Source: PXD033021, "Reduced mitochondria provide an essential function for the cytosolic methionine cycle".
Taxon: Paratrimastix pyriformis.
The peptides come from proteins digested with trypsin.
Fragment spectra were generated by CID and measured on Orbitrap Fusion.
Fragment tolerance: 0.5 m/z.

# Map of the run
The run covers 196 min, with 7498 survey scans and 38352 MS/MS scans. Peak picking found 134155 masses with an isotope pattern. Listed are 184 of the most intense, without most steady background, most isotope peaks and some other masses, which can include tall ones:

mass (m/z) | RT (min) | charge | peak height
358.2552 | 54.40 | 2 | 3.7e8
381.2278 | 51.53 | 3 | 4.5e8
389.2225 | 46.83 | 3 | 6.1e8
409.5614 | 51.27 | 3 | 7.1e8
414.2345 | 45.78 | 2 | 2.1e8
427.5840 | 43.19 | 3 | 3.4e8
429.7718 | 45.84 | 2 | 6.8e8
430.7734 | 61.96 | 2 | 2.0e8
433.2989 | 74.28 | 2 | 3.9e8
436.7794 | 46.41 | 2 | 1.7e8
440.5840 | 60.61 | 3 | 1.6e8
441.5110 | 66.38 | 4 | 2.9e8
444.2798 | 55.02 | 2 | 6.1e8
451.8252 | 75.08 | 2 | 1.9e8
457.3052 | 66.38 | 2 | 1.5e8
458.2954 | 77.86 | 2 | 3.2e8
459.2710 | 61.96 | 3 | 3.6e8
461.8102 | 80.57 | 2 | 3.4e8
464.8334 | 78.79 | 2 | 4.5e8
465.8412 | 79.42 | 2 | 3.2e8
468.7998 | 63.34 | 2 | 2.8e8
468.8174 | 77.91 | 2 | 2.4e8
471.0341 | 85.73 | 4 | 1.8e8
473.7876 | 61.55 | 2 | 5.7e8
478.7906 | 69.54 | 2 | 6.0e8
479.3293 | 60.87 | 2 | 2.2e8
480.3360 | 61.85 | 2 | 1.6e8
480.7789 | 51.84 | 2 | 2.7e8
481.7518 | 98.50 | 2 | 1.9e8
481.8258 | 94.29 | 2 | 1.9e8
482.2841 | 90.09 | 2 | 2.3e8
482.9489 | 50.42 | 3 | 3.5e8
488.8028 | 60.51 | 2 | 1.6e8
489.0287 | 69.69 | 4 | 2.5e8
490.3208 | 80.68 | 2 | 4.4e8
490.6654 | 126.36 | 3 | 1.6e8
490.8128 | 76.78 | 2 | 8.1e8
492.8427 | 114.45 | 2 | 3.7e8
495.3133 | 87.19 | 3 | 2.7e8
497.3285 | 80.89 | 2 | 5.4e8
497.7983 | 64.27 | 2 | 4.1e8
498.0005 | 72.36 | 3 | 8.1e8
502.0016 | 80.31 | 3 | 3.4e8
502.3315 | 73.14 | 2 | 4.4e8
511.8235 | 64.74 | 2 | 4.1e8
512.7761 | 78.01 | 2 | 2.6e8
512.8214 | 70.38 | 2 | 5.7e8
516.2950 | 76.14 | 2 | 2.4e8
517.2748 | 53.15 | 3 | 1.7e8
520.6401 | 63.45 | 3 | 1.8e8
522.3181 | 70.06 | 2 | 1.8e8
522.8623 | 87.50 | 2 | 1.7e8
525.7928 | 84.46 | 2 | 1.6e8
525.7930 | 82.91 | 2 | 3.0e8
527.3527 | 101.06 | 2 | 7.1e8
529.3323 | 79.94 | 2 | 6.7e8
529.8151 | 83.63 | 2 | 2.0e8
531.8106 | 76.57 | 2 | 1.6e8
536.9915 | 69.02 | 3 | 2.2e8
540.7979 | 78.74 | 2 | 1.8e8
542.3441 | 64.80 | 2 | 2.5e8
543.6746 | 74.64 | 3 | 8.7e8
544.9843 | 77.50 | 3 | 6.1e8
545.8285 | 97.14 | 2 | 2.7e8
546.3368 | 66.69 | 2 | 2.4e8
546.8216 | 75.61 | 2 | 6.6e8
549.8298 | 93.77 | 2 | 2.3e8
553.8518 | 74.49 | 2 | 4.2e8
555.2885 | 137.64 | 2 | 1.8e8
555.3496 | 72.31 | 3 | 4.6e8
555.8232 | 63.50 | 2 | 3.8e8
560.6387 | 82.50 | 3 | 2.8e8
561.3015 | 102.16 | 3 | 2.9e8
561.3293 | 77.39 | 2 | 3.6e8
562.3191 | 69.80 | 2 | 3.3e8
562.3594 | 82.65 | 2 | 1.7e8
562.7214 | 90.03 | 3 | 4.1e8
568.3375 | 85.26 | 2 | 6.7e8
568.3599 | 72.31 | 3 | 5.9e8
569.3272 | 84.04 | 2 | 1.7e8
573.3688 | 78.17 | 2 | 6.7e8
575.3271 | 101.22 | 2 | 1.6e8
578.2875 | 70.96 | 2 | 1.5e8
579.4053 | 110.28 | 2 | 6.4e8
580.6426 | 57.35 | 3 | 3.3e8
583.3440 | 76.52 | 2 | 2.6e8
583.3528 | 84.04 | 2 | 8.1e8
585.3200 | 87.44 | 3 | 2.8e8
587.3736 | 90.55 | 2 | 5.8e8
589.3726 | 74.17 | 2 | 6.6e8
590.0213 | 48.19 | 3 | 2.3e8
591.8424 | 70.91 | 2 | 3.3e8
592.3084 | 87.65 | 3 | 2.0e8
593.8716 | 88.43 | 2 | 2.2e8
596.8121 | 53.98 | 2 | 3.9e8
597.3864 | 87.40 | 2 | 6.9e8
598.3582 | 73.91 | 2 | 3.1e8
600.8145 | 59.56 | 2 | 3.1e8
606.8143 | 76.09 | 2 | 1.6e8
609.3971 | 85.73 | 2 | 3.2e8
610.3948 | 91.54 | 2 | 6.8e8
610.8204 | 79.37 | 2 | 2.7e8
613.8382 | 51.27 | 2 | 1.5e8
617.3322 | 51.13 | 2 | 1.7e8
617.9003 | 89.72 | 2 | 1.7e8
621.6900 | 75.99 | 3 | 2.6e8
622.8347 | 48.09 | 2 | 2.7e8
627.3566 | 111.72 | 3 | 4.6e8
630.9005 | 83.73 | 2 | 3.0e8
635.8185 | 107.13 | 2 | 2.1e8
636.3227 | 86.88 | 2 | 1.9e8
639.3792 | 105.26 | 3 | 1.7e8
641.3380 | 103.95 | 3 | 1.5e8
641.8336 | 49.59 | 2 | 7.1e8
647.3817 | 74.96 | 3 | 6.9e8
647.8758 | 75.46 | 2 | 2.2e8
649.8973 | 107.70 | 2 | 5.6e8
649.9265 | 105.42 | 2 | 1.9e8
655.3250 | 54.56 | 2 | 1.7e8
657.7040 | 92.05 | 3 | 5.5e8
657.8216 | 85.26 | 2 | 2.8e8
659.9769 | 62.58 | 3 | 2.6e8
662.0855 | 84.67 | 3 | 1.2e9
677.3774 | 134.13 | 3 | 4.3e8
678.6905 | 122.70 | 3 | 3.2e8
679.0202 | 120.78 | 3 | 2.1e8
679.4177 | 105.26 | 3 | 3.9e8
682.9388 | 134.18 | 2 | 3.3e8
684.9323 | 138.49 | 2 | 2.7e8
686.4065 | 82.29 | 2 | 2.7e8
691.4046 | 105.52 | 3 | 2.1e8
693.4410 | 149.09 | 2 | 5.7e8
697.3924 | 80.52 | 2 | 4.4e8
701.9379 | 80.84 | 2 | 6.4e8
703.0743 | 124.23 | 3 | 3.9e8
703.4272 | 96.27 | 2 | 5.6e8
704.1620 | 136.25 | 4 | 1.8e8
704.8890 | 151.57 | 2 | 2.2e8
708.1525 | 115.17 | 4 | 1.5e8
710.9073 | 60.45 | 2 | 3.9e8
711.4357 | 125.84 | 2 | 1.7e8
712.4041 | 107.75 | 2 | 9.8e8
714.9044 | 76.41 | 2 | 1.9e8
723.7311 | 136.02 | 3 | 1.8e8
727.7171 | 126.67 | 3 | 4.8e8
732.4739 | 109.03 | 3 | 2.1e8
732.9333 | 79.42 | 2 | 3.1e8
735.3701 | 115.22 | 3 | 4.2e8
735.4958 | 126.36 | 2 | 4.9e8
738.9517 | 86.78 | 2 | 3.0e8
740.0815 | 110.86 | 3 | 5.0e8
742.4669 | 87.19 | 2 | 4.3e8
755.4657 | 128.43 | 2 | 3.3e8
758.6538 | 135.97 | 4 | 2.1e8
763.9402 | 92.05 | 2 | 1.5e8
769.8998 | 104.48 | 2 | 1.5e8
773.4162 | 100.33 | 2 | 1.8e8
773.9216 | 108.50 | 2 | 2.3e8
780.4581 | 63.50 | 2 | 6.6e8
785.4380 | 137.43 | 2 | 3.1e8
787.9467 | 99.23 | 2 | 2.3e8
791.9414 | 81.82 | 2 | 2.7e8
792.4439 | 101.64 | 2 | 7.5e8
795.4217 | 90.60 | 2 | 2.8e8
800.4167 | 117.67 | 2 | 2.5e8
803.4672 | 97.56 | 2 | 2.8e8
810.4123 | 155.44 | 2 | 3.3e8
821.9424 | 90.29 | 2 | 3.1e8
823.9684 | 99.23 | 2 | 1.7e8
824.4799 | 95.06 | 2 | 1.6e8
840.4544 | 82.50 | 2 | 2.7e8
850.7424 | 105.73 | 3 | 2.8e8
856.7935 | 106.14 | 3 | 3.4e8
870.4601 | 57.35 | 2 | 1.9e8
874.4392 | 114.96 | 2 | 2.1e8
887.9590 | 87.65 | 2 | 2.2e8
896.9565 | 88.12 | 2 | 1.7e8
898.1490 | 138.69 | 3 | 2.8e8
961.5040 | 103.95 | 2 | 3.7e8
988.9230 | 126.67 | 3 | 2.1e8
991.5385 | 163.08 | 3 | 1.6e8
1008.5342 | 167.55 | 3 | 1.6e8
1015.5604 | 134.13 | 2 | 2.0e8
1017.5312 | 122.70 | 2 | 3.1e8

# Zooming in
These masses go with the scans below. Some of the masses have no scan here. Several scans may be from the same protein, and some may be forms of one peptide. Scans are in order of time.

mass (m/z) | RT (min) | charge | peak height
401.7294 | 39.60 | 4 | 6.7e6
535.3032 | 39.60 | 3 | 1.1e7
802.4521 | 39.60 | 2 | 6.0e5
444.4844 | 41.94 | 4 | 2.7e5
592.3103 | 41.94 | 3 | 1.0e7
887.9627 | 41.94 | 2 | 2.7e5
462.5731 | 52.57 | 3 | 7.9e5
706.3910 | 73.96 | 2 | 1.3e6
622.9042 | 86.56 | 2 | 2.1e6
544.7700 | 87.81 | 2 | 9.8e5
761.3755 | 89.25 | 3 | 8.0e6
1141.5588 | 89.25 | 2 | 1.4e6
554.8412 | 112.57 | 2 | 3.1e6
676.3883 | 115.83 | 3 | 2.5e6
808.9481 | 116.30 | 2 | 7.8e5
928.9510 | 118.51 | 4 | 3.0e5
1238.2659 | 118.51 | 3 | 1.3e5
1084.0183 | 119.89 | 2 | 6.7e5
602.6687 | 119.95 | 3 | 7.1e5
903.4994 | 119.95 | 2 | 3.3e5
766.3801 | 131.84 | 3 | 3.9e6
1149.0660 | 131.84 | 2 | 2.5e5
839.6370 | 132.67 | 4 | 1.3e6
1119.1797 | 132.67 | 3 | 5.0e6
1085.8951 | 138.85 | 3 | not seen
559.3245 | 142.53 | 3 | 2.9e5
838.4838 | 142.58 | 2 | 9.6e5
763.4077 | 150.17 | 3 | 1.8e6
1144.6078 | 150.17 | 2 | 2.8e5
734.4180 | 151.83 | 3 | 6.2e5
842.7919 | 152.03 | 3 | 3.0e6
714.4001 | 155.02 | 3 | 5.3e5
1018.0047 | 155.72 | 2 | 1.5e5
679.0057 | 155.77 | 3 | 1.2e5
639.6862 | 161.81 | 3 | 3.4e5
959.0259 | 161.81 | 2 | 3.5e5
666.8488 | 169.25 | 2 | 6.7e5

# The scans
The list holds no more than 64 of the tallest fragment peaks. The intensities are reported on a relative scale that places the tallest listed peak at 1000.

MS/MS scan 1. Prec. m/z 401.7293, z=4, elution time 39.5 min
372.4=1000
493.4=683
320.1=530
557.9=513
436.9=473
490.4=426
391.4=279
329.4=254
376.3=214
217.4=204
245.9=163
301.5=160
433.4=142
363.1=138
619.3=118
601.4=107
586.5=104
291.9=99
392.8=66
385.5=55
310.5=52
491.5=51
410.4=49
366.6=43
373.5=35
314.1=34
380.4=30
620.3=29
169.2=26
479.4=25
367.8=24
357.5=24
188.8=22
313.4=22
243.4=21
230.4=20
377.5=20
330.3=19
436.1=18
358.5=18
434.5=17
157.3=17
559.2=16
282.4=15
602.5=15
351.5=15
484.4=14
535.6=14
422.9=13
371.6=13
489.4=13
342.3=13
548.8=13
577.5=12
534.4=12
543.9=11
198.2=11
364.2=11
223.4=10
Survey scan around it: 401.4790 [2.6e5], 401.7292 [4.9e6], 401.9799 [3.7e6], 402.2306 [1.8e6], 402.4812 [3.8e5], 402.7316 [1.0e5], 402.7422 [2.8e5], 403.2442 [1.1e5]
Potential peptides:
* [+229.1629]-RGYHEIEGGK[+229.1629] [99%]
Source protein: V-type proton ATPase subunit a (PAPYR_10425, A0ABQ8U8U1)
Assigned peaks: [(188.8, "y1²⁺"), (217.4, "y2²⁺"), (245.9, "y3²⁺"), (291.9, "b5³⁺"), (329.4, "b6³⁺"), (372.4, "b4²⁺ or b7³⁺"), (376.3, "y1"), (377.5, "y1 13C"), (391.4, "b8³⁺"), (433.4, "y2"), (434.5, "y2 13C"), (436.9, "b5²⁺"), (490.4, "y3"), (491.5, "y3 13C"), (493.4, "b6²⁺"), (557.9, "b7²⁺"), (586.5, "b8²⁺"), (619.3, "y4"), (620.3, "y4 13C")]

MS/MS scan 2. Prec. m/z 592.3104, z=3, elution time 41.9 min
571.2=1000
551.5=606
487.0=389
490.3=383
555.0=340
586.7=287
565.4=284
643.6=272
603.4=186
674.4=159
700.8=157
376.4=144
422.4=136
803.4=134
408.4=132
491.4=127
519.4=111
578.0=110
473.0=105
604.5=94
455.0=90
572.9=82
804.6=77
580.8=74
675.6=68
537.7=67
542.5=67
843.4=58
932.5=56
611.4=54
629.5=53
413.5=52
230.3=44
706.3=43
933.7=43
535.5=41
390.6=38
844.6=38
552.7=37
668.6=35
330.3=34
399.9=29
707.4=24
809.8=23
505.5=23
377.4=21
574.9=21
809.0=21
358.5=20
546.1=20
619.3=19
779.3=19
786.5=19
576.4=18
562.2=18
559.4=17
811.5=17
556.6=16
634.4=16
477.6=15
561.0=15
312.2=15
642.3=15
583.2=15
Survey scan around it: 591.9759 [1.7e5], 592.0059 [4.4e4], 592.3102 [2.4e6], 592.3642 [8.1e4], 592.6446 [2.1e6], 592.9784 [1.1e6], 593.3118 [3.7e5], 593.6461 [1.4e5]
Potential peptides:
* [+229.1629]-QM[+15.9949]NSHEEALNK[+229.1629] [99%]
Source protein: V-type proton ATPase subunit a (PAPYR_10425, A0ABQ8U8U1)
Assigned peaks: [(330.3, "a1"), (376.4, "y1"), (377.4, "y1 13C"), (422.4, "b5²⁺"), (487.0, "b6²⁺"), (490.3, "y2"), (491.4, "y2 13C"), (535.5, "y7²⁺"), (551.5, "b7²⁺"), (586.7, "b8²⁺"), (603.4, "y3"), (604.5, "y3 13C"), (619.3, "b3"), (643.6, "b9²⁺"), (674.4, "y4"), (675.6, "y4 13C"), (706.3, "b4"), (707.4, "b4 13C"), (803.4, "y5"), (804.6, "y5 13C"), (843.4, "b5"), (932.5, "y6")]

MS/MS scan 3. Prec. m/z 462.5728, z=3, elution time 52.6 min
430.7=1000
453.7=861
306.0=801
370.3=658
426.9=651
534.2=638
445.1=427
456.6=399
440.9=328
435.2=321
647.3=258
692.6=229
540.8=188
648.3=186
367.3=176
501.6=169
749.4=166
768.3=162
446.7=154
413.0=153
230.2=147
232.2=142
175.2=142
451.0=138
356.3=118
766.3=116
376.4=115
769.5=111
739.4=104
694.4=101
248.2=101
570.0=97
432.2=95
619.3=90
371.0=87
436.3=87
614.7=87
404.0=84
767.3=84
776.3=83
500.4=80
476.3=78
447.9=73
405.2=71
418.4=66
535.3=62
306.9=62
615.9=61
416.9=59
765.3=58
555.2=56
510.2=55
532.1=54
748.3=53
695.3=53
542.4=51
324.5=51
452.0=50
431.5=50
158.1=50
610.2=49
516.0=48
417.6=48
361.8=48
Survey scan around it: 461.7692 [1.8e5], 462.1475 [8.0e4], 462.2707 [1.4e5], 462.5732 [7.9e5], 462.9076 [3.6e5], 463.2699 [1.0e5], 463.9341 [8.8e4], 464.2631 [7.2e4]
Potential peptides:
* [+229.1629]-HQN[+0.9840]ELVEMR [65%]
* [+229.1629]-HQ[+0.9840]NELVEMR [30%]
These differ only in where the modification sits.
Source protein: V-type proton ATPase subunit a (PAPYR_10425, A0ABQ8U8U1)
Assigned peaks (first sequence): [(158.1, "y1-NH3"), (175.2, "y1"), (248.2, "b2²⁺"), (306.0, "y2 or b3²⁺"), (367.3, "b1"), (370.3, "b4²⁺"), (426.9, "b5²⁺"), (435.2, "y3"), (436.3, "y3 13C"), (446.7, "y7²⁺"), (456.6, "p-H2O³⁺"), (476.3, "b6²⁺"), (510.2, "y8²⁺"), (534.2, "y4"), (535.3, "y4 13C"), (540.8, "b7²⁺"), (610.2, "b3"), (647.3, "y5"), (739.4, "b4"), (776.3, "y6")]

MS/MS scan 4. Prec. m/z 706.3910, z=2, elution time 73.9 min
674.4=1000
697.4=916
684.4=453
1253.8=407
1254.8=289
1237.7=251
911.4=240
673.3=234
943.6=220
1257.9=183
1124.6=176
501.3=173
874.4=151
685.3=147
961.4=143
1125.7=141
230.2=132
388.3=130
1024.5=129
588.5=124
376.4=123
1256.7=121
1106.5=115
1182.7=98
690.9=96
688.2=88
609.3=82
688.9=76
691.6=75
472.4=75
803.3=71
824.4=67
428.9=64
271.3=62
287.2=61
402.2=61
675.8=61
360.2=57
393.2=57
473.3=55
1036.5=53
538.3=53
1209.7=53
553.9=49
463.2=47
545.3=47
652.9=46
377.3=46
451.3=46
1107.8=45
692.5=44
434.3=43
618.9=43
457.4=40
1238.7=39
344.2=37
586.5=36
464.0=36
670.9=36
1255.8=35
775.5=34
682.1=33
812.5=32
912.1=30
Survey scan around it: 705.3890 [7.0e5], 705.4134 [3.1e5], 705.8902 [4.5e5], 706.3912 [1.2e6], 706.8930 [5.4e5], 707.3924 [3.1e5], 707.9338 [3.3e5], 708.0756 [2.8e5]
Potential peptides:
* [+229.1629]-GTISNTASYLR [99%]
Source protein: V-type proton ATPase subunit a (PAPYR_10425, A0ABQ8U8U1)
Assigned peaks: [(271.3, "y2-NH3"), (287.2, "b1"), (360.2, "a2"), (388.3, "b2"), (434.3, "y3-NH3"), (451.3, "y3"), (501.3, "b3"), (538.3, "y4"), (588.5, "b4"), (609.3, "y5"), (674.4, "a5"), (684.4, "b5-H2O"), (685.3, "b5-H2O 13C"), (697.4, "p-H2O²⁺"), (775.5, "a6"), (803.3, "b6"), (824.4, "y7"), (874.4, "b7"), (911.4, "y8"), (943.6, "b8-H2O"), (961.4, "b8"), (1024.5, "y9"), (1106.5, "b9-H2O"), (1124.6, "b9"), (1209.7, "a10"), (1237.7, "b10"), (1238.7, "b10 13C")]

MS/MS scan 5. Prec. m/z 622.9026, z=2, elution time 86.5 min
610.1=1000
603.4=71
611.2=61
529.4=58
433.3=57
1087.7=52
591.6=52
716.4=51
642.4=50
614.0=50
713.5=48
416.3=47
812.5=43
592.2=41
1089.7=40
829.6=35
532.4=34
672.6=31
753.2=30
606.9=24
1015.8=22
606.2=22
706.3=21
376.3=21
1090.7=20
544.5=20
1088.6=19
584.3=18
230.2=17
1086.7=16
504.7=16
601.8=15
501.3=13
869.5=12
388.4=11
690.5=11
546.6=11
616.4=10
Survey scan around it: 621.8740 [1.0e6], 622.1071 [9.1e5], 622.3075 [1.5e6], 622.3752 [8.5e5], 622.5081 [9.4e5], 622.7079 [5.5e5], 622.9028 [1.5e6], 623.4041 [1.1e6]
Potential peptides:
* [+229.1629]-EVAALVGK[+229.1629] [50%]
* [+229.1629]-EVALAVGK[+229.1629] [5%]
The peaks leave doubt about the order of one residue pair.
Source protein: B box-type domain-containing protein (PAPYR_3762, A0ABQ8ULH0), if the peptide is right
Assigned peaks (first sequence): [(376.3, "y1"), (416.3, "y2-NH3"), (433.3, "y2"), (501.3, "a3"), (529.4, "b3"), (532.4, "y3"), (614.0, "p-H2O²⁺"), (713.5, "b5"), (716.4, "y5"), (812.5, "b6")]

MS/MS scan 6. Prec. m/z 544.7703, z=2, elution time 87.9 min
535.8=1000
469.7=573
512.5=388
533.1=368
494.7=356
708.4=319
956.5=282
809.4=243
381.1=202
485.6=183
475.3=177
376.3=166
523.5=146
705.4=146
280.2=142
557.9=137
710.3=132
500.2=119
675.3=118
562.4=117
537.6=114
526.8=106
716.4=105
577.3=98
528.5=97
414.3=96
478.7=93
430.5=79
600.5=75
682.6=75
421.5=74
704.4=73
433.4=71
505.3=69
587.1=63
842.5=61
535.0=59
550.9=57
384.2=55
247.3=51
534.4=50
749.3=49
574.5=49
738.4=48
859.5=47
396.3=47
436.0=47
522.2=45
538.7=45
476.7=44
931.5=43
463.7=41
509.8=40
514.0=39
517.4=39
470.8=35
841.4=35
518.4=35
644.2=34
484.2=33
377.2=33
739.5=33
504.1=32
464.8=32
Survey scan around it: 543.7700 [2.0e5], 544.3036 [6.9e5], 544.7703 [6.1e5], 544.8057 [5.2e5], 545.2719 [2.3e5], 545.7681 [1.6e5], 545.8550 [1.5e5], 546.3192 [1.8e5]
Potential peptides:
* [+229.1629]-AIYMTM[+15.9949]N [95%]
Source protein: V-type proton ATPase subunit a (PAPYR_10425, A0ABQ8U8U1)
Assigned peaks: [(280.2, "y2"), (381.1, "y3"), (396.3, "b2-H2O"), (414.3, "b2"), (535.8, "p-H2O²⁺"), (577.3, "b3"), (675.3, "y5"), (708.4, "b4"), (809.4, "b5"), (956.5, "b6")]

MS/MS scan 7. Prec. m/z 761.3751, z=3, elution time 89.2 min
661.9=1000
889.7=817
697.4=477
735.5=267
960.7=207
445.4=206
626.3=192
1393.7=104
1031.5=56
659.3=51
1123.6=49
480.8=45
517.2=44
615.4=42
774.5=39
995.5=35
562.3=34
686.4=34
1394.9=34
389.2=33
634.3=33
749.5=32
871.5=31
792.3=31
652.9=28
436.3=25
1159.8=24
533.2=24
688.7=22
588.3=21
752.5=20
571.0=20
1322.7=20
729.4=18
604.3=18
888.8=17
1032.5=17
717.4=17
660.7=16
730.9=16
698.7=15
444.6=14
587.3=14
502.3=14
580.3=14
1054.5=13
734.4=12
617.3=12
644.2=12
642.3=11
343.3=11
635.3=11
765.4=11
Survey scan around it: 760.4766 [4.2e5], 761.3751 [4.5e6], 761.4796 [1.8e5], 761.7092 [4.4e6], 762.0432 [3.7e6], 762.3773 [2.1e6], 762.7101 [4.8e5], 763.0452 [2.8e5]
Potential peptides:
* [+229.1629]-GGEMMPYQQAAPGTTSSALR [99%]
Source protein: V-type proton ATPase subunit a (PAPYR_10425, A0ABQ8U8U1)
Assigned peaks: [(445.4, "y9²⁺ or a3"), (480.8, "y10²⁺"), (533.2, "y5"), (626.3, "b9²⁺"), (634.3, "y6"), (635.3, "y6 13C"), (652.9, "b10-H2O²⁺"), (661.9, "b10²⁺"), (697.4, "b11²⁺"), (735.5, "y7 or b5"), (792.3, "y8"), (871.5, "y9-H2O"), (889.7, "y9"), (960.7, "y10"), (995.5, "b7"), (1031.5, "y11"), (1032.5, "y11 13C"), (1123.6, "b8"), (1159.8, "y12"), (1322.7, "b10"), (1393.7, "b11"), (1394.9, "b11 13C")]

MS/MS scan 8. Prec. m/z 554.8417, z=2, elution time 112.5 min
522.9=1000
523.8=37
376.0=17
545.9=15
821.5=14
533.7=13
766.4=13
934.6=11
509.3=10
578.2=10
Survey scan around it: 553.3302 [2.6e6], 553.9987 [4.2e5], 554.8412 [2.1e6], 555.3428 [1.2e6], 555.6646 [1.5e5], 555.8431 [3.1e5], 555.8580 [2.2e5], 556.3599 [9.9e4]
Potential peptides:
* [+229.1629]-ILFM[+15.9949]ALR [90%]
Source protein: V-type proton ATPase subunit a (PAPYR_10425, A0ABQ8U8U1)
Assigned peaks: [(821.5, "b5"), (934.6, "b6")]

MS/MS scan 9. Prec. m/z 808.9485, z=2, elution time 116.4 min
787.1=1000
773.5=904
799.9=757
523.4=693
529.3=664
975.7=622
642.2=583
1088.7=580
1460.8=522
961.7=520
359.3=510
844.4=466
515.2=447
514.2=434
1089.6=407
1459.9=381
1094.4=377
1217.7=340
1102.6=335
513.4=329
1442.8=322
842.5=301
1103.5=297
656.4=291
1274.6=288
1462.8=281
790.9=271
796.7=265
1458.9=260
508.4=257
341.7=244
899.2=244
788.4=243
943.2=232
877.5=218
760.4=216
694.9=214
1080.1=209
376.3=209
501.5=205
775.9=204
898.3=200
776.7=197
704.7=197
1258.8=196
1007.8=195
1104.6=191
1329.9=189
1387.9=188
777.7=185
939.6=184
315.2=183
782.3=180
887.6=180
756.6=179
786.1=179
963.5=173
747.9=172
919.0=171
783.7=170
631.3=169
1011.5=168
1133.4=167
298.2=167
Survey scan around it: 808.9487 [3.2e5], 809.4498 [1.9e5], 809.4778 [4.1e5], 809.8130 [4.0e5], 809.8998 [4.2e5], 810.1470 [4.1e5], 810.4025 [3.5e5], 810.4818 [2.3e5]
Potential peptides:
* [+229.1629]-LGELMSTPAEAIR [99%]
Source protein: B box-type domain-containing protein (PAPYR_3762, A0ABQ8ULH0)
Assigned peaks: [(315.2, "a1"), (359.3, "y3"), (501.5, "a3"), (529.3, "b3"), (642.2, "b4"), (656.4, "y6"), (773.5, "b5"), (799.9, "p-H2O²⁺"), (842.5, "b6-H2O"), (844.4, "y8"), (961.7, "b7"), (975.7, "y9"), (1088.7, "y10"), (1089.6, "y10 13C"), (1217.7, "y11"), (1258.8, "b10"), (1274.6, "y12"), (1329.9, "b11"), (1442.8, "b12")]

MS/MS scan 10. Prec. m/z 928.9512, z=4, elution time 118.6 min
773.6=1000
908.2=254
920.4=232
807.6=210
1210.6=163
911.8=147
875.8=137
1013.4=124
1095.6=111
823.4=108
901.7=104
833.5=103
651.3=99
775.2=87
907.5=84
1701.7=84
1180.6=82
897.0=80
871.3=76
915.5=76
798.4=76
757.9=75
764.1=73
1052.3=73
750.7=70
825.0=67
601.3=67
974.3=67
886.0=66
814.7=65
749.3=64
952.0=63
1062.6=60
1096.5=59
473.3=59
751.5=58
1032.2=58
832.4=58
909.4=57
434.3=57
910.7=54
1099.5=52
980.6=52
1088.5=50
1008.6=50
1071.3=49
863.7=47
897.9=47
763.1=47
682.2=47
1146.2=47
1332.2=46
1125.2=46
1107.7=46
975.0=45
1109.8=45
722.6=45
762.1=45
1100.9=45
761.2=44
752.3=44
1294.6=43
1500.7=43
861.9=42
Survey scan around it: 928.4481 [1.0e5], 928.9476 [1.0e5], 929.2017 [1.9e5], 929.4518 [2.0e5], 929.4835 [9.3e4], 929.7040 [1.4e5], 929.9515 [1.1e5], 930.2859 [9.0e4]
Potential peptides:
* [+229.1629]-K[+229.1629]ANM[+15.9949]PVQAEAGDNFDLNELETQFDEQER [90%]
Source protein: V-type proton ATPase subunit a (PAPYR_10425, A0ABQ8U8U1)
Assigned peaks: [(722.6, "b9²⁺"), (757.9, "b10²⁺"), (823.4, "y6"), (1032.2, "b15²⁺"), (1052.3, "y8"), (1088.5, "b16²⁺"), (1210.6, "b18²⁺"), (1294.6, "y10")]

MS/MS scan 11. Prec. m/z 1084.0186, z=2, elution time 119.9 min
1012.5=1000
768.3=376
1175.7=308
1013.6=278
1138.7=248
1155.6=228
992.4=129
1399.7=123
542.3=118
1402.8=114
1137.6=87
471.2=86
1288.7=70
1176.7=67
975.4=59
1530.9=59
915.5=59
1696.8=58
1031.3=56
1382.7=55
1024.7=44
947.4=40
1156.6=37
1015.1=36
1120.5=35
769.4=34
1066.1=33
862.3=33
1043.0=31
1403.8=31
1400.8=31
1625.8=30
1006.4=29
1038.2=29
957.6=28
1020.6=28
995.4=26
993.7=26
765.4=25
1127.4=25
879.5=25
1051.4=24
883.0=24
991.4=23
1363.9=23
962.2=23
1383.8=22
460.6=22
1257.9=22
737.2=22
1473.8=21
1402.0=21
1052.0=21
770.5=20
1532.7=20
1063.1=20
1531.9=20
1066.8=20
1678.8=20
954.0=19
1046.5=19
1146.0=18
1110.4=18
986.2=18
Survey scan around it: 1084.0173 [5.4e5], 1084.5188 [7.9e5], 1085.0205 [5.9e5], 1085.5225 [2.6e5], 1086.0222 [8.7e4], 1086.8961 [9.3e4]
Potential peptides:
* IC[+57.0215]ESFGANLYPFPEAPAQR [99%]
Source protein: V-type proton ATPase subunit a (PAPYR_10425, A0ABQ8U8U1)
Assigned peaks: [(471.2, "y4"), (542.3, "y5"), (765.4, "b7"), (768.3, "y7"), (769.4, "y7 13C"), (862.3, "b8-NH3"), (879.5, "b8"), (883.0, "y16²⁺"), (915.5, "y8"), (992.4, "b9"), (1012.5, "y9"), (1013.6, "y9 13C"), (1137.6, "b10-H2O"), (1138.7, "b10-NH3"), (1155.6, "b10"), (1156.6, "b10 13C"), (1175.7, "y10"), (1176.7, "y10 13C"), (1288.7, "y11"), (1382.7, "b12-NH3"), (1383.8, "b12-NH3 13C"), (1399.7, "b12"), (1400.8, "b12 13C"), (1402.8, "y12"), (1403.8, "y12 13C"), (1473.8, "y13"), (1530.9, "y14"), (1531.9, "y14 13C"), (1625.8, "b14"), (1678.8, "b15-H2O"), (1696.8, "b15")]

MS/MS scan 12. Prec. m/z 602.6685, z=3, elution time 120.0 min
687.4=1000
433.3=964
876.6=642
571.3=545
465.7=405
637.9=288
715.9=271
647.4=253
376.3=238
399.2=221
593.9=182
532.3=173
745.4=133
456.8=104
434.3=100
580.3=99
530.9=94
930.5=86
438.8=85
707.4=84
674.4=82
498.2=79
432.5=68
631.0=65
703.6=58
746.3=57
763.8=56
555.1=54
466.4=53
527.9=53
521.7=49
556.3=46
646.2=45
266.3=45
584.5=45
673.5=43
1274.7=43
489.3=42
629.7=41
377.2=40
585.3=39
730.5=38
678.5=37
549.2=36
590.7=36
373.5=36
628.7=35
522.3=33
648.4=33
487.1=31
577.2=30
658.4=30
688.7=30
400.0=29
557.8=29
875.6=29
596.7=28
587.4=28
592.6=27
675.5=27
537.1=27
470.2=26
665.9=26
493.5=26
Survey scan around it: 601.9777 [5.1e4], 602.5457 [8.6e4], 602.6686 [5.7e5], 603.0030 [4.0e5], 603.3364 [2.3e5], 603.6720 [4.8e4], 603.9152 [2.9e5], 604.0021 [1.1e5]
Potential peptides:
* [+229.1629]-AELMAMPSVDVGK[+229.1629] [99%]
Source protein: Ubiquitin-like modifier-activating enzyme 5 (PAPYR_6723, A0ABQ8ULP4)
Assigned peaks: [(376.3, "y1"), (377.2, "y1 13C"), (433.3, "y2"), (434.3, "y2 13C"), (438.8, "b6²⁺"), (456.8, "y7-H2O²⁺"), (465.7, "y7²⁺"), (530.9, "b8²⁺"), (532.3, "y3"), (571.3, "b9-H2O²⁺"), (580.3, "b9²⁺"), (637.9, "b10²⁺"), (647.4, "y4"), (648.4, "y4 13C"), (674.4, "b4"), (675.5, "b4 13C"), (687.4, "b11²⁺"), (715.9, "b12²⁺"), (745.4, "b5"), (876.6, "b6"), (930.5, "y7"), (1274.7, "b10")]

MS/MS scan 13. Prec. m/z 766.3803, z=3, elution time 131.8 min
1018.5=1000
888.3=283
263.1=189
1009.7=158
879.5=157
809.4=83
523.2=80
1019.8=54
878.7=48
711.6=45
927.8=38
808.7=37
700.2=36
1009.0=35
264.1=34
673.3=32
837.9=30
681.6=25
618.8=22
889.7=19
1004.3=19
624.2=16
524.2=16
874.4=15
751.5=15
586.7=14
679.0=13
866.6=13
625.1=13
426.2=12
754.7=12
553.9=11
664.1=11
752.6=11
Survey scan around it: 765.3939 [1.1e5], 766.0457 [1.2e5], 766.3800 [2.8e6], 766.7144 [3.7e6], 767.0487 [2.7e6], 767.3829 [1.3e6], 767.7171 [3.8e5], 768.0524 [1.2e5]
Potential peptides:
* [+229.1629]-HIVGDFAHYEFAGTPYPF [99%]
Source protein: V-type proton ATPase subunit a (PAPYR_10425, A0ABQ8U8U1)
Assigned peaks: [(263.1, "y2"), (523.2, "y4"), (524.2, "y4 13C"), (681.6, "y6"), (711.6, "b17³⁺"), (837.9, "b13²⁺"), (888.3, "b14²⁺"), (1009.0, "b16-H2O²⁺"), (1018.5, "b16²⁺")]

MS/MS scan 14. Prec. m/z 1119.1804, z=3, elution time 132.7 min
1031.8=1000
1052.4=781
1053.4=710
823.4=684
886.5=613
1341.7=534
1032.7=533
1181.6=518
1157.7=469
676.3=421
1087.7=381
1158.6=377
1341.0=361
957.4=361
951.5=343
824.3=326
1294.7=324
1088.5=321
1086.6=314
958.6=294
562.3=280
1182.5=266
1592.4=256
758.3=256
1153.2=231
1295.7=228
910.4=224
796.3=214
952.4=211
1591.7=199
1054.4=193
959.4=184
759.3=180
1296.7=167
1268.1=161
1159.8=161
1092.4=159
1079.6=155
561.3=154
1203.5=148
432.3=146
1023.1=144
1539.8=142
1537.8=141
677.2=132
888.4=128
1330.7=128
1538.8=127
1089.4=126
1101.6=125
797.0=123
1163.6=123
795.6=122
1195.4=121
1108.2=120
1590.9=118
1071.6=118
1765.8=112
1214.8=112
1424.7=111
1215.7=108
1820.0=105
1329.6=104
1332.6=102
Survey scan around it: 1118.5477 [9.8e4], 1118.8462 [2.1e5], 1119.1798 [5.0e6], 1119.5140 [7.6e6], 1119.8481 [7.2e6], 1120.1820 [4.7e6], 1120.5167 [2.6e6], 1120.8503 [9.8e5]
Compared with scan 10, this peptide measures about 357.26 Da lighter. Recurring here: scan 10's y6, y8 and y10. Moved by the same mass, divided by the ion's charge: scan 10's b18²⁺ to 1031.8 (b17²⁺ here).
Potential peptides:
* [+229.1629]-ANM[+15.9949]PVQAEAGDNFDLNELETQFDEQER [99%]
Source protein: V-type proton ATPase subunit a (PAPYR_10425, A0ABQ8U8U1)
Assigned peaks: [(432.3, "y3"), (561.3, "y4"), (562.3, "b3"), (676.3, "y5"), (677.2, "y5 13C"), (758.3, "b5"), (796.3, "b13²⁺"), (823.4, "y6"), (824.3, "y6 13C"), (886.5, "b6"), (910.4, "b15²⁺"), (951.5, "y7"), (952.4, "y7 13C"), (957.4, "y15²⁺ or b7"), (1031.8, "b17²⁺"), (1052.4, "y8"), (1071.6, "y17²⁺"), (1086.6, "b8"), (1157.7, "b9"), (1158.6, "b9 13C"), (1163.6, "y9-H2O"), (1181.6, "y9"), (1182.5, "y9 13C"), (1203.5, "b20²⁺"), (1214.8, "b10"), (1294.7, "y10"), (1295.7, "y10 13C"), (1329.6, "b11"), (1341.0, "b22²⁺"), (1537.8, "y12"), (1538.8, "y12 13C"), (1590.9, "b13"), (1765.8, "y14")]

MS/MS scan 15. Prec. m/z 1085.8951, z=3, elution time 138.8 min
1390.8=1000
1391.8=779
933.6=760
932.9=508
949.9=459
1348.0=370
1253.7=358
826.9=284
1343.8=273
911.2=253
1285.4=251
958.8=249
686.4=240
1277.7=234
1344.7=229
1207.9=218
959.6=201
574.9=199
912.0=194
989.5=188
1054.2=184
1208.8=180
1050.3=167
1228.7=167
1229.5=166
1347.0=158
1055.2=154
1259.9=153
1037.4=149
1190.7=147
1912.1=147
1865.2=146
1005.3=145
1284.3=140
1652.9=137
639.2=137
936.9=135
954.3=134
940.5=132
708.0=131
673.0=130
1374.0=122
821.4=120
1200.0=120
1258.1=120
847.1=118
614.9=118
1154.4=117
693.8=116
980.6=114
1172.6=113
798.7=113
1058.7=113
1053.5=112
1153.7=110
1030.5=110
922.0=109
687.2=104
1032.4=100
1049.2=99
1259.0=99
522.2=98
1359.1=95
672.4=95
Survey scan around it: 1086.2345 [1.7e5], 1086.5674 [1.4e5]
Potential peptides:
* [+229.1629]-GNC[+57.0215]FLQQAEIPDPLVDPTTNEPVNK[+229.1629] as its M+1 isotope [98%]
Source protein: V-type proton ATPase subunit a (PAPYR_10425, A0ABQ8U8U1)
Assigned peaks: [(614.9, "y9²⁺"), (686.4, "y4"), (687.2, "y4 13C"), (821.4, "b5"), (826.9, "y13²⁺"), (932.9, "y15²⁺"), (980.6, "y16-H2O²⁺"), (989.5, "y16²⁺"), (1030.5, "y7"), (1054.2, "y17²⁺"), (1153.7, "y19²⁺"), (1228.7, "y9"), (1277.7, "b9"), (1285.4, "b21²⁺"), (1343.8, "y10"), (1344.7, "y10 13C"), (1348.0, "y22²⁺"), (1390.8, "b10"), (1391.8, "b10 13C"), (1652.9, "y13"), (1865.2, "y15"), (1912.1, "b15")]

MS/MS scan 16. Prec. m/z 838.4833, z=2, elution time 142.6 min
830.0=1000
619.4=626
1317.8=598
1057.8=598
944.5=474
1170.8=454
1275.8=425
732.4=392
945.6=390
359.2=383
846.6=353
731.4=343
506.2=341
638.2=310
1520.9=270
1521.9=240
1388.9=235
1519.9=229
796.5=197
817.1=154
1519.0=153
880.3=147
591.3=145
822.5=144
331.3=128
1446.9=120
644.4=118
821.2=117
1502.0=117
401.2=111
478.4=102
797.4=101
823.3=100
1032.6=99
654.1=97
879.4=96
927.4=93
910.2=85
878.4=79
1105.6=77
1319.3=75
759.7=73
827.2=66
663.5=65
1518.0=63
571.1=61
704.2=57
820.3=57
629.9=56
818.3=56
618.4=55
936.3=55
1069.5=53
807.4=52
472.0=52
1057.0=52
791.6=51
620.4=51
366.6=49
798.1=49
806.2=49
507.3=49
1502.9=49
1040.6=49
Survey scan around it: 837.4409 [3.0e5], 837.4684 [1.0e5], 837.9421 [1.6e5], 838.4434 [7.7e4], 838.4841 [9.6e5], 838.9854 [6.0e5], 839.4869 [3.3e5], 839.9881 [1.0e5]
Potential peptides:
* [+229.1629]-EFLLNVSNELLR [99%]
Source protein: PCI domain protein (PAPYR_10634, A0ABQ8U5I9)
Assigned peaks: [(331.3, "a1"), (359.2, "b1"), (366.6, "y6²⁺"), (401.2, "y3"), (478.4, "a2"), (506.2, "b2"), (507.3, "b2 13C"), (591.3, "a3"), (619.4, "b3"), (620.4, "b3 13C"), (644.4, "y5"), (731.4, "y6"), (732.4, "b4"), (846.6, "b5"), (927.4, "b6-H2O or y8-NH3"), (944.5, "y8"), (1032.6, "b7"), (1040.6, "y9-NH3"), (1057.8, "y9"), (1170.8, "y10"), (1275.8, "b9"), (1317.8, "y11"), (1388.9, "b10"), (1502.0, "b11"), (1502.9, "b11 13C")]

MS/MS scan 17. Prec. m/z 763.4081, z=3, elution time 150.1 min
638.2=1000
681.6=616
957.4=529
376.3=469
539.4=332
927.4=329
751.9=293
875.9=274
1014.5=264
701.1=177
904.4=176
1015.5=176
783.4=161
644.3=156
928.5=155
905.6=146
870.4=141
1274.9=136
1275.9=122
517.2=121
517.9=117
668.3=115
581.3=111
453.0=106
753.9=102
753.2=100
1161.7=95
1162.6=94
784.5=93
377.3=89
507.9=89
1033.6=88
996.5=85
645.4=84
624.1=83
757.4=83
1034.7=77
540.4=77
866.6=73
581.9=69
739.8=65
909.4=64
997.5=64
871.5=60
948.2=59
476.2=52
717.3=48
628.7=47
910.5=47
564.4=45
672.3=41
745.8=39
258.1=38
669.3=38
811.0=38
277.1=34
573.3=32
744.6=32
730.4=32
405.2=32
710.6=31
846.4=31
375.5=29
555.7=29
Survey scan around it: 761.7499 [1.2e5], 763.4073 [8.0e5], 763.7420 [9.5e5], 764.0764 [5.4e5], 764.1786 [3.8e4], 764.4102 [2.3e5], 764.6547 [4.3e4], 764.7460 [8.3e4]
Potential peptides:
* [+229.1629]-ELTALFEQISGSDEYK[+229.1629] [99%]
Source protein: Structural maintenance of chromosomes protein 1 (PAPYR_10273, A0ABQ8UC62)
Assigned peaks: [(376.3, "y1"), (377.3, "y1 13C"), (453.0, "b6²⁺"), (507.9, "y7²⁺"), (517.2, "b7²⁺"), (539.4, "y2"), (540.4, "y2 13C"), (564.4, "y8²⁺"), (573.3, "b3"), (581.3, "b8²⁺"), (638.2, "b9²⁺"), (644.3, "b4"), (645.4, "b4 13C"), (668.3, "y3"), (669.3, "y3 13C"), (672.3, "b10-H2O²⁺"), (681.6, "b10²⁺"), (701.1, "b11-H2O²⁺"), (753.2, "b12²⁺"), (783.4, "y4"), (784.5, "y4 13C"), (811.0, "b13²⁺"), (870.4, "y5"), (871.5, "y5 13C"), (875.9, "b14²⁺"), (904.4, "b6"), (927.4, "y6"), (928.5, "y6 13C"), (957.4, "b15²⁺"), (996.5, "y7-H2O"), (1014.5, "y7"), (1015.5, "y7 13C"), (1033.6, "b7"), (1161.7, "b8")]

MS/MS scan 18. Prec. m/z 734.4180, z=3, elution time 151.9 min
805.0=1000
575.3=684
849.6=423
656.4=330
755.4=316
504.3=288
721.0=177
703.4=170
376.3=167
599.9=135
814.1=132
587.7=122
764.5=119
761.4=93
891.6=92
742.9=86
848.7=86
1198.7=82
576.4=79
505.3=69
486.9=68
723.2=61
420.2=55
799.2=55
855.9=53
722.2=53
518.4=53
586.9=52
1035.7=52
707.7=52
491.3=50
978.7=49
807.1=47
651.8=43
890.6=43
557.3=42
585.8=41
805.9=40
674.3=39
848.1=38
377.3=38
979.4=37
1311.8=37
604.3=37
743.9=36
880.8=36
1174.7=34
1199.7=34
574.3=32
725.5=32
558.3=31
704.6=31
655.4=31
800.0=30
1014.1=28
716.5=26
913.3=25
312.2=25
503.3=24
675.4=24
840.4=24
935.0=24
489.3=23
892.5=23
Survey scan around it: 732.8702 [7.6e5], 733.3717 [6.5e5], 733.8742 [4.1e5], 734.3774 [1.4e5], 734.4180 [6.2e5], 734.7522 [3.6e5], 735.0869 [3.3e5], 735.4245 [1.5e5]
Potential peptides:
* [+229.1629]-NFLVFQGYIESVAQK[+229.1629] [99%]
Source protein: Structural maintenance of chromosomes protein 1 (PAPYR_10273, A0ABQ8UC62)
Assigned peaks: [(376.3, "y1"), (377.3, "y1 13C"), (491.3, "b2"), (504.3, "y2"), (505.3, "y2 13C"), (518.4, "b7²⁺"), (575.3, "y3"), (599.9, "b8²⁺"), (604.3, "b3"), (656.4, "b9²⁺"), (703.4, "b4"), (721.0, "b10²⁺"), (755.4, "b11-H2O²⁺"), (761.4, "y5"), (764.5, "b11²⁺"), (805.0, "b12-H2O²⁺"), (814.1, "b12²⁺"), (849.6, "b13²⁺"), (855.9, "y13²⁺"), (890.6, "y6"), (978.7, "b6"), (1035.7, "b7"), (1198.7, "b8"), (1199.7, "b8 13C"), (1311.8, "b9")]

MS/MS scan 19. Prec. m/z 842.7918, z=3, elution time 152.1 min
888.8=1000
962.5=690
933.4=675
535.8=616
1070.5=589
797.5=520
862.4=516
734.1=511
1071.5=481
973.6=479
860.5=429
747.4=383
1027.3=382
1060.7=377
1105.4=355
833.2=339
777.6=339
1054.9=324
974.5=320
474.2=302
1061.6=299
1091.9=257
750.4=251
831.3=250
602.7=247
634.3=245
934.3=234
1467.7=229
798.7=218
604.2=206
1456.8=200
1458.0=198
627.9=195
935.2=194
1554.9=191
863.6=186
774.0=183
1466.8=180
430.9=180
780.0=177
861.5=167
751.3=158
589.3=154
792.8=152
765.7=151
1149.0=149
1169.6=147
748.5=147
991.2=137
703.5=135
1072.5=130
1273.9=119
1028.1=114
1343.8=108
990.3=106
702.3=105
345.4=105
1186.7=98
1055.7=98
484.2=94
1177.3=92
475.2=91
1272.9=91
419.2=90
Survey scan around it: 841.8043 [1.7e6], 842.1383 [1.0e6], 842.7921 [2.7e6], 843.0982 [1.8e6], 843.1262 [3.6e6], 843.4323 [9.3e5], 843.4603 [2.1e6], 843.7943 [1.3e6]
Potential peptides:
* [+229.1629]-YIQLLISPDAIHAC[+57.0215]LDEIGR [99%]
Source protein: V-type proton ATPase subunit a (PAPYR_10425, A0ABQ8U8U1)
Assigned peaks: [(430.9, "b5²⁺"), (474.2, "y4"), (475.2, "y4 13C"), (535.8, "y9²⁺"), (589.3, "y5"), (627.9, "y11²⁺"), (634.3, "b3"), (702.3, "y6"), (734.1, "y13²⁺"), (747.4, "b4"), (748.5, "b4 13C"), (777.6, "y14²⁺"), (797.5, "b12²⁺"), (833.2, "b13²⁺"), (860.5, "b5"), (861.5, "b5 13C"), (862.4, "y7"), (863.6, "y7 13C"), (933.4, "y8"), (934.3, "y8 13C"), (973.6, "b6"), (974.5, "b6 13C"), (1027.3, "b16²⁺"), (1060.7, "b7"), (1061.6, "b7 13C"), (1070.5, "y9"), (1071.5, "y9 13C"), (1091.9, "b17²⁺"), (1343.8, "b10"), (1456.8, "b11"), (1458.0, "b11 13C"), (1466.8, "y13")]

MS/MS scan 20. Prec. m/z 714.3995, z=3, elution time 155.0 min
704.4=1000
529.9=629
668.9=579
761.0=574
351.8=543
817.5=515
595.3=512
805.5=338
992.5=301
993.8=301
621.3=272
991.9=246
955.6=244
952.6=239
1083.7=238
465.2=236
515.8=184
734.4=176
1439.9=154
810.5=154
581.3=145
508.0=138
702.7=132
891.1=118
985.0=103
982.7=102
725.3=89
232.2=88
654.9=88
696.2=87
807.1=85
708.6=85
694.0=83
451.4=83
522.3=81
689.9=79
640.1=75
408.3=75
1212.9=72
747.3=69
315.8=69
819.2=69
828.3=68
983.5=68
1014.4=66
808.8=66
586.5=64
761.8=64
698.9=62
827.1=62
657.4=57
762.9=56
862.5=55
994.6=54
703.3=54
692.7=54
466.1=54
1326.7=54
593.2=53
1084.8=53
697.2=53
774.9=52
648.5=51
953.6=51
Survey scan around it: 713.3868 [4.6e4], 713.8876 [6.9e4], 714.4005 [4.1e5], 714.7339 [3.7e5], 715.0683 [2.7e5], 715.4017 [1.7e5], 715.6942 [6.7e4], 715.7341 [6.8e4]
Potential peptides:
* [+229.1629]-K[+229.1629]DLNEMFAILFEGR [99%]
Source protein: V-type proton ATPase subunit a (PAPYR_10425, A0ABQ8U8U1)
Assigned peaks: [(232.2, "y2"), (351.8, "b2²⁺"), (408.3, "b3²⁺"), (465.2, "b4²⁺"), (529.9, "b5²⁺"), (595.3, "b6²⁺"), (621.3, "y5"), (654.9, "y11-H2O²⁺"), (668.9, "b7²⁺"), (702.7, "b2"), (704.4, "b8²⁺"), (708.6, "p-H2O³⁺"), (734.4, "y6"), (761.0, "b9²⁺"), (805.5, "y7"), (817.5, "b10²⁺"), (891.1, "b11²⁺"), (952.6, "y8"), (953.6, "y8 13C"), (955.6, "b12²⁺"), (1083.7, "y9"), (1084.8, "y9 13C"), (1326.7, "y11"), (1439.9, "y12")]

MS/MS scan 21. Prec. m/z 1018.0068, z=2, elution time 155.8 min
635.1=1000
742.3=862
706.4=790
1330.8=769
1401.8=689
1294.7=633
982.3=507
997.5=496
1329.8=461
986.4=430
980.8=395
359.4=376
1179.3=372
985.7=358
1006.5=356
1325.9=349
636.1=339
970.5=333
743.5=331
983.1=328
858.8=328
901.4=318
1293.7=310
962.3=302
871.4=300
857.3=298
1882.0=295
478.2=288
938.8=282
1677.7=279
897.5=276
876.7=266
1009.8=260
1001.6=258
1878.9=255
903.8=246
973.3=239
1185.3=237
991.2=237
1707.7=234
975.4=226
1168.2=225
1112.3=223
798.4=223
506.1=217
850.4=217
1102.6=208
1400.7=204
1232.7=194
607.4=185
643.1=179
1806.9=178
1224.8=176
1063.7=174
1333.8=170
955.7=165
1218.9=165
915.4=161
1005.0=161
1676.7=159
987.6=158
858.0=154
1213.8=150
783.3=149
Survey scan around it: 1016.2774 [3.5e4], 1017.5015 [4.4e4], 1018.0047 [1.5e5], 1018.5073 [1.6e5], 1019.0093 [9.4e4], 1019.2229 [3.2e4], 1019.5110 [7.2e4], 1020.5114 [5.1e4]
Potential peptides:
* [+229.1629]-EFEAPFLDDVSAFYR [90%]
Source protein: CULlin protein 1 (PAPYR_9949, A0ABQ8U736)
Assigned peaks: [(359.4, "b1"), (607.4, "a3"), (635.1, "b3"), (636.1, "b3 13C"), (706.4, "b4"), (742.3, "y6"), (743.5, "y6 13C"), (857.3, "y7"), (1063.7, "b7"), (1232.7, "y10"), (1293.7, "b9"), (1329.8, "y11"), (1400.7, "y12"), (1676.7, "y14")]

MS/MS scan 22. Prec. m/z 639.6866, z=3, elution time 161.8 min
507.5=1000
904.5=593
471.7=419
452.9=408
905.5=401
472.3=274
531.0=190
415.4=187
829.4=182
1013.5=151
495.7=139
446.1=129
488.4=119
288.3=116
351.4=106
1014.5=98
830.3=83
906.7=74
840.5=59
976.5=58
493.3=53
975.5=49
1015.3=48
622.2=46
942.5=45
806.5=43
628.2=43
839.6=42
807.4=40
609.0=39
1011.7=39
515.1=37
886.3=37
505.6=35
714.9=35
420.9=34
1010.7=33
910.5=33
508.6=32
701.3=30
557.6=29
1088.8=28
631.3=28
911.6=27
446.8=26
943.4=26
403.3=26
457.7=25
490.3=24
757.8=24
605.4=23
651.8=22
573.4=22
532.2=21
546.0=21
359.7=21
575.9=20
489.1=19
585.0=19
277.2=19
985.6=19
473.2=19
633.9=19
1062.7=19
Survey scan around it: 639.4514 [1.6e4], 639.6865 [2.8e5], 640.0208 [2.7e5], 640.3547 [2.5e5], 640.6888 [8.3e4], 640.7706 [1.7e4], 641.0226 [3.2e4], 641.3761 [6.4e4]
Potential peptides:
* [+229.1629]-GDLWQIAPGLFSDLR [99%]
Source protein: PCI domain protein (PAPYR_10634, A0ABQ8U5I9)
Assigned peaks: [(288.3, "y2"), (351.4, "b4²⁺"), (403.3, "y3"), (415.4, "b5²⁺"), (452.9, "y8²⁺"), (471.7, "b6²⁺"), (488.4, "y9²⁺"), (490.3, "y4"), (507.5, "b7²⁺"), (609.0, "y11²⁺"), (701.3, "b4"), (829.4, "b5"), (830.3, "b5 13C"), (904.5, "y8"), (905.5, "y8 13C"), (942.5, "b6"), (943.4, "b6 13C"), (975.5, "y9"), (1013.5, "b7"), (1014.5, "b7 13C")]

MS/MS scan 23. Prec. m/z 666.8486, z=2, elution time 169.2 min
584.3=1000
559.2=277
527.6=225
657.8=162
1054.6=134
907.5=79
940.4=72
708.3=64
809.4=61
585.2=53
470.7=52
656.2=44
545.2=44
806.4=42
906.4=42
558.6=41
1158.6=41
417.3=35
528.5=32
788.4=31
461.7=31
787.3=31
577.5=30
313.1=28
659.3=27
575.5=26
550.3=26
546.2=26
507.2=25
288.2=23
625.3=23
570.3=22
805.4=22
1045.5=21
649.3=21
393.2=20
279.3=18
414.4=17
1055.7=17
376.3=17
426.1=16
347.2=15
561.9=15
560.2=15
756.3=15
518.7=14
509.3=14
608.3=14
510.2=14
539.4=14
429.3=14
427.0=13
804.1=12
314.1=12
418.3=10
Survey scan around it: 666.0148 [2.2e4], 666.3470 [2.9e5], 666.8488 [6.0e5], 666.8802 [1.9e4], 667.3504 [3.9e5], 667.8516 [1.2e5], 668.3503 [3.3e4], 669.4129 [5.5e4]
Against scan 6, this peptide measures about 244.16 Da heavier. Shared peaks include scan 6's b4 and b5. Shifted by that mass: that scan's y3 to 625.3 (y5 here).
Potential peptides:
* [+229.1629]-AIYMTMNLF [99%]
Source protein: V-type proton ATPase subunit a (PAPYR_10425, A0ABQ8U8U1)
Assigned peaks: [(393.2, "y3"), (507.2, "y4-NH3"), (559.2, "b3-H2O"), (560.2, "b3-H2O 13C"), (625.3, "y5"), (657.8, "p-H2O²⁺"), (708.3, "b4"), (809.4, "b5"), (940.4, "b6"), (1054.6, "b7"), (1055.7, "b7 13C")]

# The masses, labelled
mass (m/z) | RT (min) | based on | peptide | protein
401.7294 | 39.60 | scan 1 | [+229.1629]-RGYHEIEGGK[+229.1629] | V-type proton ATPase subunit a (A0ABQ8U8U1)
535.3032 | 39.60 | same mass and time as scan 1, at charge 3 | [+229.1629]-RGYHEIEGGK[+229.1629] | V-type proton ATPase subunit a (A0ABQ8U8U1)
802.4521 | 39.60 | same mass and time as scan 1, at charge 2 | [+229.1629]-RGYHEIEGGK[+229.1629] | V-type proton ATPase subunit a (A0ABQ8U8U1)
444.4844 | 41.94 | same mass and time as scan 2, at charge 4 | [+229.1629]-QM[+15.9949]NSHEEALNK[+229.1629] | V-type proton ATPase subunit a (A0ABQ8U8U1)
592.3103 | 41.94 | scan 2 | [+229.1629]-QM[+15.9949]NSHEEALNK[+229.1629] | V-type proton ATPase subunit a (A0ABQ8U8U1)
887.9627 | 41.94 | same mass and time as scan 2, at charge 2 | [+229.1629]-QM[+15.9949]NSHEEALNK[+229.1629] | V-type proton ATPase subunit a (A0ABQ8U8U1)
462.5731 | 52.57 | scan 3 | [+229.1629]-HQN[+0.9840]ELVEMR (site uncertain) | V-type proton ATPase subunit a (A0ABQ8U8U1)
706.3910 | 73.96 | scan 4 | [+229.1629]-GTISNTASYLR | V-type proton ATPase subunit a (A0ABQ8U8U1)
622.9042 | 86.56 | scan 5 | [+229.1629]-EVAALVGK[+229.1629] (uncertain) | B box-type domain-containing protein (A0ABQ8ULH0), if the peptide is right
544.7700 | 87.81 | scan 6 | [+229.1629]-AIYMTM[+15.9949]N | V-type proton ATPase subunit a (A0ABQ8U8U1)
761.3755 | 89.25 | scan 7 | [+229.1629]-GGEMMPYQQAAPGTTSSALR | V-type proton ATPase subunit a (A0ABQ8U8U1)
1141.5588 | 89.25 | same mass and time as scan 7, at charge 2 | [+229.1629]-GGEMMPYQQAAPGTTSSALR | V-type proton ATPase subunit a (A0ABQ8U8U1)
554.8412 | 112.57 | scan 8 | [+229.1629]-ILFM[+15.9949]ALR | V-type proton ATPase subunit a (A0ABQ8U8U1)
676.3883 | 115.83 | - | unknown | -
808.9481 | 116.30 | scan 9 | [+229.1629]-LGELMSTPAEAIR | B box-type domain-containing protein (A0ABQ8ULH0)
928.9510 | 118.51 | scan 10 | [+229.1629]-K[+229.1629]ANM[+15.9949]PVQAEAGDNFDLNELETQFDEQER | V-type proton ATPase subunit a (A0ABQ8U8U1)
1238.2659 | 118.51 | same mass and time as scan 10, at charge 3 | [+229.1629]-K[+229.1629]ANM[+15.9949]PVQAEAGDNFDLNELETQFDEQER | V-type proton ATPase subunit a (A0ABQ8U8U1)
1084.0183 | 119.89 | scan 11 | IC[+57.0215]ESFGANLYPFPEAPAQR | V-type proton ATPase subunit a (A0ABQ8U8U1)
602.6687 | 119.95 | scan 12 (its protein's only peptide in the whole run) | [+229.1629]-AELMAMPSVDVGK[+229.1629] | Ubiquitin-like modifier-activating enzyme 5 (A0ABQ8ULP4) (rests on one peptide)
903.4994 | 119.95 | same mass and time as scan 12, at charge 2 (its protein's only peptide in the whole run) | [+229.1629]-AELMAMPSVDVGK[+229.1629] | Ubiquitin-like modifier-activating enzyme 5 (A0ABQ8ULP4) (rests on one peptide)
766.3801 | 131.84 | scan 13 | [+229.1629]-HIVGDFAHYEFAGTPYPF | V-type proton ATPase subunit a (A0ABQ8U8U1)
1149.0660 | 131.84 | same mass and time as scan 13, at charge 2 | [+229.1629]-HIVGDFAHYEFAGTPYPF | V-type proton ATPase subunit a (A0ABQ8U8U1)
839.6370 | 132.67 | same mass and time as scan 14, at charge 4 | [+229.1629]-ANM[+15.9949]PVQAEAGDNFDLNELETQFDEQER | V-type proton ATPase subunit a (A0ABQ8U8U1)
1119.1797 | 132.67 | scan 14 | [+229.1629]-ANM[+15.9949]PVQAEAGDNFDLNELETQFDEQER | V-type proton ATPase subunit a (A0ABQ8U8U1)
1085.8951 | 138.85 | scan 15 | [+229.1629]-GNC[+57.0215]FLQQAEIPDPLVDPTTNEPVNK[+229.1629] as its M+1 isotope | V-type proton ATPase subunit a (A0ABQ8U8U1)
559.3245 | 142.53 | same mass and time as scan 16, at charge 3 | [+229.1629]-EFLLNVSNELLR | PCI domain protein (A0ABQ8U5I9)
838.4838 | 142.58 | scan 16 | [+229.1629]-EFLLNVSNELLR | PCI domain protein (A0ABQ8U5I9)
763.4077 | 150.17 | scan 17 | [+229.1629]-ELTALFEQISGSDEYK[+229.1629] | Structural maintenance of chromosomes protein 1 (A0ABQ8UC62)
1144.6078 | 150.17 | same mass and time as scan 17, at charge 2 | [+229.1629]-ELTALFEQISGSDEYK[+229.1629] | Structural maintenance of chromosomes protein 1 (A0ABQ8UC62)
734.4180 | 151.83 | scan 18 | [+229.1629]-NFLVFQGYIESVAQK[+229.1629] | Structural maintenance of chromosomes protein 1 (A0ABQ8UC62)
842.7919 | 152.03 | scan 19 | [+229.1629]-YIQLLISPDAIHAC[+57.0215]LDEIGR | V-type proton ATPase subunit a (A0ABQ8U8U1)
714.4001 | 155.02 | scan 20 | [+229.1629]-K[+229.1629]DLNEMFAILFEGR | V-type proton ATPase subunit a (A0ABQ8U8U1)
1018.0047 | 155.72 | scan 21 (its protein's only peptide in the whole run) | [+229.1629]-EFEAPFLDDVSAFYR | CULlin protein 1 (A0ABQ8U736) (rests on one peptide)
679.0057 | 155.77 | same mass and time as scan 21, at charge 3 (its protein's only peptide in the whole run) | [+229.1629]-EFEAPFLDDVSAFYR | CULlin protein 1 (A0ABQ8U736) (rests on one peptide)
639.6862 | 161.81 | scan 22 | [+229.1629]-GDLWQIAPGLFSDLR | PCI domain protein (A0ABQ8U5I9)
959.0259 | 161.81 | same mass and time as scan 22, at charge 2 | [+229.1629]-GDLWQIAPGLFSDLR | PCI domain protein (A0ABQ8U5I9)
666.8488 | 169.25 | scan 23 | [+229.1629]-AIYMTMNLF | V-type proton ATPase subunit a (A0ABQ8U8U1)

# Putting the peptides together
- Scans 1, 2, 3, 4, 6, 7, 8, 10, 11, 13, 14, 15, 19, 20 and 23: 15 peptides of V-type proton ATPase subunit a (PAPYR_10425, A0ABQ8U8U1). These scans cover residues 20-39, 82-109, 113-132, 164-183, 202-233, 252-270, 318-326, 450-463, 498-515, 658-667 and 697-707 of its 804 residues.
- Scans 16 and 22: 2 peptides of PCI domain protein (PAPYR_10634, A0ABQ8U5I9). These scans cover residues 96-110 and 147-158 of its 403 residues.
- Scans 17 and 18: 2 peptides of Structural maintenance of chromosomes protein 1 (PAPYR_10273, A0ABQ8UC62). These scans cover residues 138-152 and 156-171 of its 298 residues.